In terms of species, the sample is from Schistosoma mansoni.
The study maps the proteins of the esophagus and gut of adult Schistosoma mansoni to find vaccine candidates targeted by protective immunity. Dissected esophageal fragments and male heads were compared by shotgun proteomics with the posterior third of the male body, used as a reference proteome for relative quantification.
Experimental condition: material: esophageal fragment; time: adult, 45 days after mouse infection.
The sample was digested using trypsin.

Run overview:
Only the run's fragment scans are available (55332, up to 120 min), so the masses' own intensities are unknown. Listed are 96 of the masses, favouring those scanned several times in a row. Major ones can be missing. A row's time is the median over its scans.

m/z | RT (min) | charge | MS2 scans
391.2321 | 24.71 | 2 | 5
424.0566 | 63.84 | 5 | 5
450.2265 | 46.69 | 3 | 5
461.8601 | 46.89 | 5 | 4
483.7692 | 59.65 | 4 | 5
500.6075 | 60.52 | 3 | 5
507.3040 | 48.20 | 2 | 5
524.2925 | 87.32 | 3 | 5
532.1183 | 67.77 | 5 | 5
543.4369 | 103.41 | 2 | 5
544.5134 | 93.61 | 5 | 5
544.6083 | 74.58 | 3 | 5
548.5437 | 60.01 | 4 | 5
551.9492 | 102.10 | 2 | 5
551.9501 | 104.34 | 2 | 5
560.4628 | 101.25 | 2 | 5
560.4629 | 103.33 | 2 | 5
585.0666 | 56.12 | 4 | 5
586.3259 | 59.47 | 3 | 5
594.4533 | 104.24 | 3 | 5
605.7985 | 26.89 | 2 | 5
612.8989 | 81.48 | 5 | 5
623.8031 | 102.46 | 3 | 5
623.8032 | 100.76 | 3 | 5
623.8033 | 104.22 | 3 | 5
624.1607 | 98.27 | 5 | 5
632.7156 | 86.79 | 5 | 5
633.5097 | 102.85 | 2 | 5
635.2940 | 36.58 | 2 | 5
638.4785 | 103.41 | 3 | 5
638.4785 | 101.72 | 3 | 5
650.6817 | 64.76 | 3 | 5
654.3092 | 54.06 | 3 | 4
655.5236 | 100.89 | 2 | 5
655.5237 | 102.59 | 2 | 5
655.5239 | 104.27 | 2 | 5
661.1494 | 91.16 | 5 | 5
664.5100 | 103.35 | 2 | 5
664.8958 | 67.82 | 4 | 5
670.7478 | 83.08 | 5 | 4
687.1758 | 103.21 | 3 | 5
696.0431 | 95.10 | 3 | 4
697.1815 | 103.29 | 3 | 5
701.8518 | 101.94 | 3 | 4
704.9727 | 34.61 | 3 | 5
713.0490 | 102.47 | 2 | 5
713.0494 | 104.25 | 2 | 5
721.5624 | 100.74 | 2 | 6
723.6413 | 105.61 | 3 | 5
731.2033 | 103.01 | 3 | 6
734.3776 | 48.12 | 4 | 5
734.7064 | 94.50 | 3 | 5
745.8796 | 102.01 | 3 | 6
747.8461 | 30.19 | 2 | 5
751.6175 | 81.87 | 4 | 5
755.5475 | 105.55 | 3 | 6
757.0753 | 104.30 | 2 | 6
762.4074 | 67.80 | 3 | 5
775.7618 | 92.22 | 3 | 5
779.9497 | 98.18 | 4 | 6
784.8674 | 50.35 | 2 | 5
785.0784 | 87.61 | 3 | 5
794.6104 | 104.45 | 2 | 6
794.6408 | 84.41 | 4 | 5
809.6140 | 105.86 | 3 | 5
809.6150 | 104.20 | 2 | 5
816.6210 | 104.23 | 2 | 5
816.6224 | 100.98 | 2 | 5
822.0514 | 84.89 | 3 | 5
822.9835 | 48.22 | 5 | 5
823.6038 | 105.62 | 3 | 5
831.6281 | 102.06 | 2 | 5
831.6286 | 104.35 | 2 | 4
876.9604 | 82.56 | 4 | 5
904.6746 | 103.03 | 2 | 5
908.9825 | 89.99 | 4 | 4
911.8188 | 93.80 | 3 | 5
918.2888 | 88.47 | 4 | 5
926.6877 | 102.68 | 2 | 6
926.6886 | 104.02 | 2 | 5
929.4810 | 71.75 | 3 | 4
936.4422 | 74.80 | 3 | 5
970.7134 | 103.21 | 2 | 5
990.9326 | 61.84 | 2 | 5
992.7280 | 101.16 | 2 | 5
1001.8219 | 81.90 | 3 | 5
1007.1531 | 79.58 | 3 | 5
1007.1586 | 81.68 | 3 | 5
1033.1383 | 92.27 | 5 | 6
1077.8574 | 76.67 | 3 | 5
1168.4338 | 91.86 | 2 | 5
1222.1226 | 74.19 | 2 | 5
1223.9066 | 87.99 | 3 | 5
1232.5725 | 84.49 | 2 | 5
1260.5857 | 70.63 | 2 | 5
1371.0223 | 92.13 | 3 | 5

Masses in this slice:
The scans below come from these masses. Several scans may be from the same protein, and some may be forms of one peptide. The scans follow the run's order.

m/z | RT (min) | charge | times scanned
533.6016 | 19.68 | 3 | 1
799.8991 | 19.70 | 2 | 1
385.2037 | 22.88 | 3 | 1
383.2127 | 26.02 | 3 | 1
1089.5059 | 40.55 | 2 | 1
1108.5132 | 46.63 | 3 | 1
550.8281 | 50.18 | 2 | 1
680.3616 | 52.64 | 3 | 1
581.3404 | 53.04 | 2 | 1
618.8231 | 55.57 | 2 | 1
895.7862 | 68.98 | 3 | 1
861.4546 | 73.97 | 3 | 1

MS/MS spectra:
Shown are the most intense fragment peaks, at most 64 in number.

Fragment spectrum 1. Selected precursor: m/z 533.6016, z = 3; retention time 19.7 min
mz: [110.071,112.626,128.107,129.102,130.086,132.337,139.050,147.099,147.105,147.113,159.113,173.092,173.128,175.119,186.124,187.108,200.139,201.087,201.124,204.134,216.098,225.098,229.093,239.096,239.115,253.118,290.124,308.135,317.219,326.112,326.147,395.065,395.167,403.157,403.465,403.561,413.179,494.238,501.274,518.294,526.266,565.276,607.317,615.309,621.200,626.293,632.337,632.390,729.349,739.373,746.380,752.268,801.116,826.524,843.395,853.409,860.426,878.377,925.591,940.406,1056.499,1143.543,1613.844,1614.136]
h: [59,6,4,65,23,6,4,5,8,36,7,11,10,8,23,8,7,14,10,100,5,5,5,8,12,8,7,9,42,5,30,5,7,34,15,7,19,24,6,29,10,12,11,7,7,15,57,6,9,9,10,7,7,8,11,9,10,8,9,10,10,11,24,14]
Explained peaks:
mz,ion
110.07,immonium H
129.10,y1-H2O
130.09,y1-NH3
147.11,y1
159.11,y3 2+
173.13,a2
186.12,y2-H2O
187.11,y2-NH3
201.12,b2
204.13,y2
225.10,HS internal
229.09,NN internal
239.12,TH internal
308.14,STH-H2O internal
317.22,y3
326.15,STH internal
413.18,STHS internal
518.29,y5
526.27,b5
607.32,b6-H2O
615.31,y6-NH3
632.34,y6
729.35,y7-NH3
739.37,b7
746.38,y7
843.40,y8-NH3
853.41,b8
860.43,y8
1056.50,y10-NH3
1143.54,y11-NH3
Interpretation: ISTHSVNNNNSNIGK (99%)
Protein: Eukaryotic translation initiation factor 2A (A0A5K4EYW3)

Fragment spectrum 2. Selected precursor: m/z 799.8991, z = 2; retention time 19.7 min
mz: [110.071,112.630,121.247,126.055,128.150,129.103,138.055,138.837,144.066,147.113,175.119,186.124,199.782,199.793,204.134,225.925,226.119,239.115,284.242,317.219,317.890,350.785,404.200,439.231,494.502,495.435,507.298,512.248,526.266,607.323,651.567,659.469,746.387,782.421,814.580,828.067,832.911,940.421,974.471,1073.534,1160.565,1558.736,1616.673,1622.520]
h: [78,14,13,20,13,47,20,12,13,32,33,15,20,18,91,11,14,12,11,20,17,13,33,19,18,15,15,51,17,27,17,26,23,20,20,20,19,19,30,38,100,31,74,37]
Same neutral mass as scan 1, at another charge and at about the same time. The peaks in common include that scan's b5, y1, y2, y3 and y7.
Explained peaks:
mz,ion
110.07,immonium H
129.10,y1-H2O
147.11,y1
186.12,y2-H2O
204.13,y2
317.22,y3
439.23,b4
526.27,b5
607.32,b6-H2O
746.39,y7
974.47,y9
1073.53,y10
1160.57,y11
Interpretation: ISTHSVNNNNSNIGK (99%)
Protein: Eukaryotic translation initiation factor 2A (A0A5K4EYW3)

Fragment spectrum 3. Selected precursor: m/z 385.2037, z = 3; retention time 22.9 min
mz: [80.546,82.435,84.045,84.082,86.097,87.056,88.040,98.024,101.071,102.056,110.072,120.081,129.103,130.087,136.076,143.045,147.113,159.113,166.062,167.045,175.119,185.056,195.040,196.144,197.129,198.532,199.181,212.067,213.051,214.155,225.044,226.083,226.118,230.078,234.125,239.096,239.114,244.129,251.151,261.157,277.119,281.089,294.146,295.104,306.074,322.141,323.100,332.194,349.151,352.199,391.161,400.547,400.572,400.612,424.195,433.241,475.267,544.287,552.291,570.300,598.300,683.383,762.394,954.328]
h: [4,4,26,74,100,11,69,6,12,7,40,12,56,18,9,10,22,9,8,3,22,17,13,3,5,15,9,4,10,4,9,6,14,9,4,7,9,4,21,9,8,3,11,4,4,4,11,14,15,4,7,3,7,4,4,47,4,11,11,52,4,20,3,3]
Explained peaks:
mz,ion
84.05,immonium Q-NH3
84.08,immonium K-NH3
86.10,immonium L/I
87.06,immonium N
88.04,a1
101.07,immonium Q
110.07,immonium H
129.10,y1-H2O
130.09,y1-NH3
147.11,y1
212.07,b2-H2O
213.05,b2-NH3
230.08,b2
239.11,HT internal
244.13,y2-NH3
251.15,IH internal
261.16,y2
332.19,y3
352.20,IHT internal
424.20,HTAN internal
433.24,y4
552.29,y5-H2O
570.30,y5
683.38,y6
Interpretation: DNQLIHTANK (99%)
Protein: Eukaryotic translation initiation factor 2A (A0A5K4EYW3)

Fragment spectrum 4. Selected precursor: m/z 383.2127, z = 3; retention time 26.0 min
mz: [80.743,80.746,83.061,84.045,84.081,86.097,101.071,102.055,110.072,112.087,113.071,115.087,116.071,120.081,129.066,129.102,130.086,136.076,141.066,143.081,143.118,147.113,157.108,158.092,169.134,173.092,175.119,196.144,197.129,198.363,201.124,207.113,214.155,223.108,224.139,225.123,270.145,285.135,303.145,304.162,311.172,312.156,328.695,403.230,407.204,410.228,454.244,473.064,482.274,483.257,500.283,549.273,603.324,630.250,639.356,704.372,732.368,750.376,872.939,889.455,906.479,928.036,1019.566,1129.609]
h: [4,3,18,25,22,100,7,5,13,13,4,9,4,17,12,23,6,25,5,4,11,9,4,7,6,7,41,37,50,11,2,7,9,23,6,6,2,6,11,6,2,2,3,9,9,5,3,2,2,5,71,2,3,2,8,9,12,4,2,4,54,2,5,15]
Explained peaks:
mz,ion
84.05,immonium E-H2O
86.10,immonium L/I
101.07,a1
102.06,immonium E
112.09,immonium R-NH3
136.08,immonium Y
157.11,y1-H2O
158.09,y1-NH3
169.13,PV-CO internal
175.12,y1
197.13,PV internal
201.12,LS internal
214.16,a2
224.14,b2-H2O
225.12,b2-NH3
304.16,y2
311.17,b3-H2O
312.16,b3-NH3
328.70,y5 2+
403.23,y3
407.20,SYR internal
410.23,y6 2+
482.27,y4-H2O
483.26,y4-NH3
500.28,y4
639.36,y5-NH3
889.46,y7-NH3
906.48,y7
1019.57,y8
Interpretation: QLSYRPVER (99%)
Protein: Eukaryotic translation initiation factor 2A (A0A5K4EYW3)

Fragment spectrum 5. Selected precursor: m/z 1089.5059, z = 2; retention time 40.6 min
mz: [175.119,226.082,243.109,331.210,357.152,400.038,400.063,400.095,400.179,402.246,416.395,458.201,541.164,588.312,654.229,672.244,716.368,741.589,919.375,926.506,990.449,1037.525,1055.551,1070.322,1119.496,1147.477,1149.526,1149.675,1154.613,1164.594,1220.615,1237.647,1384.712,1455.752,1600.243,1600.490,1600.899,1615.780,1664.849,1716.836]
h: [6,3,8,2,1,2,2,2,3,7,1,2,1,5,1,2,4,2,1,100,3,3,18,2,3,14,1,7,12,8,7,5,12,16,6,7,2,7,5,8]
Explained peaks: no assignments
Interpretation: no confident match

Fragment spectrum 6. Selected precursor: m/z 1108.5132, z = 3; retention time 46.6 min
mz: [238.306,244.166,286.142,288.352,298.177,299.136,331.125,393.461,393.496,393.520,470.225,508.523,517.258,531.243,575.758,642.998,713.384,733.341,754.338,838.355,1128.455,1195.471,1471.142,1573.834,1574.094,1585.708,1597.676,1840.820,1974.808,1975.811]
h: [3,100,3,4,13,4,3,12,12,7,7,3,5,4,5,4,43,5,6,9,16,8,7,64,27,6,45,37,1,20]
Explained peaks:
mz,ion
244.17,y2
298.18,b3-H2O
331.13,SNE internal
470.23,PVASD internal
517.26,y5
713.38,y7
733.34,b7
1585.71,y14
1840.82,y17
Interpretation: TTLSSNESALTGGTYPASFNNEC[Carbamidomethyl]AHPVASDPK (60%); alternatively something else (40%)
Protein: Eukaryotic translation initiation factor 2A (A0A5K4EYW3), if the peptide is right

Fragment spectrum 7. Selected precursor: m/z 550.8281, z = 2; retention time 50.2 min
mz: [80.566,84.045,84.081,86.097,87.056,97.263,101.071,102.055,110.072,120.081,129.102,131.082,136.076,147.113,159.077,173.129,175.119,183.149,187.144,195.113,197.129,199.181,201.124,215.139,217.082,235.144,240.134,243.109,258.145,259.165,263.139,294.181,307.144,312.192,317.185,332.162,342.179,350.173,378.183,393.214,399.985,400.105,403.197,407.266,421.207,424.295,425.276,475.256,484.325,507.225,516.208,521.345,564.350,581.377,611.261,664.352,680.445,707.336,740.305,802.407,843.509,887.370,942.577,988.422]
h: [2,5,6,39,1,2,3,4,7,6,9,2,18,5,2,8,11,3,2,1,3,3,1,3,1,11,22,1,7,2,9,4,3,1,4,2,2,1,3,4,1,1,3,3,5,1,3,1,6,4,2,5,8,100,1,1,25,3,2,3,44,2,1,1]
Explained peaks:
mz,ion
86.10,immonium L/I
131.08,a2
136.08,immonium Y
159.08,b2
175.12,y1
195.11,PP internal
197.13,VP internal
235.14,VY-CO internal
240.13,b3-H2O
258.15,b3
263.14,VY internal
294.18,VPP internal
332.16,SVY-H2O internal
350.17,SVY internal
393.21,a4
403.20,b4-H2O
407.27,PPVL internal
421.21,b4
484.33,y4
564.35,y5-NH3
581.38,y5
680.45,y6
843.51,y7
942.58,y8
Interpretation: ASVYVPPVLR (99%)
Protein: Eukaryotic translation initiation factor 2A (A0A5K4EYW3)
Looks chimeric with: VNQIGSLTESIEAC[Carbamidomethyl]K/3 at m/z 550.28, with y1 147.11, y2 307.14, b3 342.18, y3 378.18, y4 507.23, y6 707.34

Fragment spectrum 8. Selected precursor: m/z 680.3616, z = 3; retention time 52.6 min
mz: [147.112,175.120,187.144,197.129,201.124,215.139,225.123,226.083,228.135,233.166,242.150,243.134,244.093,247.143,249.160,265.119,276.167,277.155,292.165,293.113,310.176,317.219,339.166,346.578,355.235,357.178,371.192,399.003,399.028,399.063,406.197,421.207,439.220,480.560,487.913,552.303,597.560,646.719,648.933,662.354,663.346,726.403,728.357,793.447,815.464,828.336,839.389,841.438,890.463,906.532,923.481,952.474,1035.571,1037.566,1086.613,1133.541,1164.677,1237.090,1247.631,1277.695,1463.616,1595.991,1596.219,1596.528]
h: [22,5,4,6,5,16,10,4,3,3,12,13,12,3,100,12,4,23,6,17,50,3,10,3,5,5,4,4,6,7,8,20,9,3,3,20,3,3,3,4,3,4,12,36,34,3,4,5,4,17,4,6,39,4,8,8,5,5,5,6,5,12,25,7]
Explained peaks:
mz,ion
147.11,y1
215.14,EL-CO internal
225.12,EL-H2O internal
226.08,NE-H2O internal
228.14,LN internal
242.15,IQ internal
243.13,EL internal
244.09,NE internal
249.16,a2
265.12,YE-CO internal
277.16,b2
292.17,y2-H2O
293.11,YE internal
310.18,y2
339.17,ELN-H2O internal
355.24,IIQ internal
357.18,ELN internal
371.19,QLE internal
406.20,b3
421.21,y3-H2O
439.22,y3
552.30,y4
662.35,y5-H2O
793.45,y6
906.53,y7
1035.57,y8
1133.54,b9
1277.70,y10
Interpretation: IYELNENKEIIQLEYK (99%)
Protein: Eukaryotic translation initiation factor 2A (A0A5K4EYW3)

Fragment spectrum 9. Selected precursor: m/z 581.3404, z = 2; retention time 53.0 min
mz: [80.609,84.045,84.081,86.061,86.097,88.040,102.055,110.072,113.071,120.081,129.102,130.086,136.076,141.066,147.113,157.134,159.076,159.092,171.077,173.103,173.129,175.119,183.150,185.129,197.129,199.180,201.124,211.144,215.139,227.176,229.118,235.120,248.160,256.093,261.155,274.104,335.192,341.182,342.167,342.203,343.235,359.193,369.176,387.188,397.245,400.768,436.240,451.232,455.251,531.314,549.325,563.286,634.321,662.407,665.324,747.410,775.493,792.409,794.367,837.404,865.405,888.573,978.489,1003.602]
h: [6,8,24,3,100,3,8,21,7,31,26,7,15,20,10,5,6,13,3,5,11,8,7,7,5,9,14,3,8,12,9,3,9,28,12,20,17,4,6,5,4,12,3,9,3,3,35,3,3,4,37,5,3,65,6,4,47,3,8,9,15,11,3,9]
Explained peaks:
mz,ion
84.08,immonium K-NH3
86.10,immonium L/I
88.04,immonium D
129.10,y1-H2O
130.09,y1-NH3
141.07,b2-H2O
147.11,y1
159.08,b2
197.13,LT-H2O internal
199.18,LL-CO internal
201.12,DL-CO internal
215.14,LT internal
227.18,LL internal
229.12,DL internal
248.16,y2
256.09,b3-H2O
274.10,b3
335.19,y3
342.20,DLL internal
359.19,a4
369.18,b4-H2O
387.19,b4
436.24,y4
531.31,y5-H2O
549.33,y5
662.41,y6
775.49,y7
888.57,y8
1003.60,y9
Interpretation: GTDLLILTSTK (99%)
Protein: Eukaryotic translation initiation factor 2A (A0A5K4EYW3)
Looks chimeric with: LAIAEVDFER/2 at m/z 581.81, with y1 175.12, b2 185.13, y3 451.23, y5 665.32, y6 794.37, y7 865.41, y8 978.49

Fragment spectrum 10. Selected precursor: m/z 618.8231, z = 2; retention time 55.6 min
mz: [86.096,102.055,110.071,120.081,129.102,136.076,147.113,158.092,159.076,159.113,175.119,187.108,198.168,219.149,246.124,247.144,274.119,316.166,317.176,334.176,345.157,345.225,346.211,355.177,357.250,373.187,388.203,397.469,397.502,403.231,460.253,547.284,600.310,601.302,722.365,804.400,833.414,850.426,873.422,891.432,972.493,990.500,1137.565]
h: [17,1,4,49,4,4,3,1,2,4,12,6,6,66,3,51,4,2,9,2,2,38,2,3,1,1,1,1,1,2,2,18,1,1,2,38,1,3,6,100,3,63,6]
Explained peaks:
mz,ion
86.10,immonium L/I
120.08,immonium F
158.09,y1-NH3
159.08,AS internal
159.11,VS-CO internal
175.12,y1
187.11,VS internal
219.15,a2
246.12,SW-CO internal
247.14,b2
274.12,SW internal
316.17,FVS-H2O internal
334.18,FVS internal
345.16,SWA internal
345.23,y3
346.21,b3
355.18,VSW-H2O internal
373.19,VSW internal
460.25,y4
547.28,y5
600.31,y6-H2O
804.40,y7
873.42,y8-H2O
891.43,y8
972.49,y9-H2O
990.50,y9
1137.57,y10
Interpretation: VFVSWASDGLR (99%)
Protein: Eukaryotic translation initiation factor 2A (A0A5K4EYW3)

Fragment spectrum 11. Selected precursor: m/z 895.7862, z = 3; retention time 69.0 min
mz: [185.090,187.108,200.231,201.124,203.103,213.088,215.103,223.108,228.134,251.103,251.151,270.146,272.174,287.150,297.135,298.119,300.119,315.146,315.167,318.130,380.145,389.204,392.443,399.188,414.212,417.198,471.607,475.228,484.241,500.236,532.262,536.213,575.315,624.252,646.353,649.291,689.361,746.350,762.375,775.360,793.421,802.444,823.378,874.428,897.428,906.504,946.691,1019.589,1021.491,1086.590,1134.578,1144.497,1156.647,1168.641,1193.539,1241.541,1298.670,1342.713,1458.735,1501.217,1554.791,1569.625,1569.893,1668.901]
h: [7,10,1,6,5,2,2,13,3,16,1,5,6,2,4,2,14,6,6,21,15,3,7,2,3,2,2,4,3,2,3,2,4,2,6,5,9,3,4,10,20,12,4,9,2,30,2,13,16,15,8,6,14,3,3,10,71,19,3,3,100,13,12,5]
Explained peaks:
mz,ion
185.09,b2-H2O
187.11,SV internal
201.12,VT internal
203.10,b2
213.09,PD internal
215.10,DV internal
228.13,VQ internal
251.15,HL internal
272.17,y2
287.15,QW-CO internal
300.12,b3-H2O
315.15,QW internal
315.17,y6-NH3 2+
318.13,b3
389.20,a4
399.19,b4-H2O
414.21,VQW internal
417.20,b4
500.24,b5-H2O
536.21,PDGEH internal
575.32,y5
646.35,y6
649.29,PDGEHL internal
793.42,y7
906.50,y8
1019.59,y9
1156.65,y10
1342.71,y12
1554.79,y14
Interpretation: TTDVTSVQWLPDGEHLIFATTTPR (99%)
Protein: Eukaryotic translation initiation factor 2A (A0A5K4EYW3)
Looks chimeric with: RSLDSTDVFILDMGNQAYQWNGR/3 at m/z 896.09, with y4 532.26, b7 775.36, b8 874.43, b9 1021.49, b10 1134.58, y10 1193.54

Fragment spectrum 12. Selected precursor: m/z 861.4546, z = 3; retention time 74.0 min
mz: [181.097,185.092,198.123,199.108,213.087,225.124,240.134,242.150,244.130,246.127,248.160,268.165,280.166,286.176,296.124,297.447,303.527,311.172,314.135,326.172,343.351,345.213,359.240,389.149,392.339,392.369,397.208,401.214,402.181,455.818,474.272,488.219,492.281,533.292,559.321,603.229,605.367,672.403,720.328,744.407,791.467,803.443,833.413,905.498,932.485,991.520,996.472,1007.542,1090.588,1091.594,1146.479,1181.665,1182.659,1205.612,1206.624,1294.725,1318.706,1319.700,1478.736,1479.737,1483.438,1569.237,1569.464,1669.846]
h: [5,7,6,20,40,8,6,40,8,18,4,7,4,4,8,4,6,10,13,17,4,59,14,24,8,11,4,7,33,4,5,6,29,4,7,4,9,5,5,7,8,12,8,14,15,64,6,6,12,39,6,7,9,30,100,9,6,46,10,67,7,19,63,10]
Explained peaks:
mz,ion
244.13,b3
248.16,y2
345.21,y3
474.27,y4-H2O
492.28,y4
605.37,y5
791.47,y7
1007.54,y18 2+
1181.67,y10
1182.66,y10 13C
1294.73,y11
Interpretation: AATPDLPAAVDHELYQVSVIFPTK (90%)
Protein: Eukaryotic translation initiation factor 2A (A0A5K4EYW3)

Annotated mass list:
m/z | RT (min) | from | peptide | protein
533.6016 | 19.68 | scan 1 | ISTHSVNNNNSNIGK | Eukaryotic translation initiation factor 2A (A0A5K4EYW3)
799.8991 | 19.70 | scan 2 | ISTHSVNNNNSNIGK | Eukaryotic translation initiation factor 2A (A0A5K4EYW3)
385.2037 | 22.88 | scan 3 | DNQLIHTANK | Eukaryotic translation initiation factor 2A (A0A5K4EYW3)
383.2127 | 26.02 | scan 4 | QLSYRPVER | Eukaryotic translation initiation factor 2A (A0A5K4EYW3)
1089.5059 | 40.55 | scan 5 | unassigned | -
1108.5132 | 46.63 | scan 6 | TTLSSNESALTGGTYPASFNNEC[Carbamidomethyl]AHPVASDPK (uncertain) | Eukaryotic translation initiation factor 2A (A0A5K4EYW3), if the peptide is right
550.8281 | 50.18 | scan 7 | ASVYVPPVLR | Eukaryotic translation initiation factor 2A (A0A5K4EYW3)
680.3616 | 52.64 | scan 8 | IYELNENKEIIQLEYK | Eukaryotic translation initiation factor 2A (A0A5K4EYW3)
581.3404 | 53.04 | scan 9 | GTDLLILTSTK | Eukaryotic translation initiation factor 2A (A0A5K4EYW3)
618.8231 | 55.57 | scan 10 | VFVSWASDGLR | Eukaryotic translation initiation factor 2A (A0A5K4EYW3)
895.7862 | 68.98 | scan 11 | TTDVTSVQWLPDGEHLIFATTTPR | Eukaryotic translation initiation factor 2A (A0A5K4EYW3)
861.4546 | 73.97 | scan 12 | AATPDLPAAVDHELYQVSVIFPTK | Eukaryotic translation initiation factor 2A (A0A5K4EYW3)

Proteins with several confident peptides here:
- Scans 1, 2, 3, 4, 7, 8, 9, 10, 11 and 12: 9 peptides of Eukaryotic translation initiation factor 2A (A0A5K4EYW3). These scans cover residues 2-28, 199-208, 224-234, 365-388, 404-412, 418-441, 463-472 and 493-507 of its 616 residues. Scan 6 may belong here too.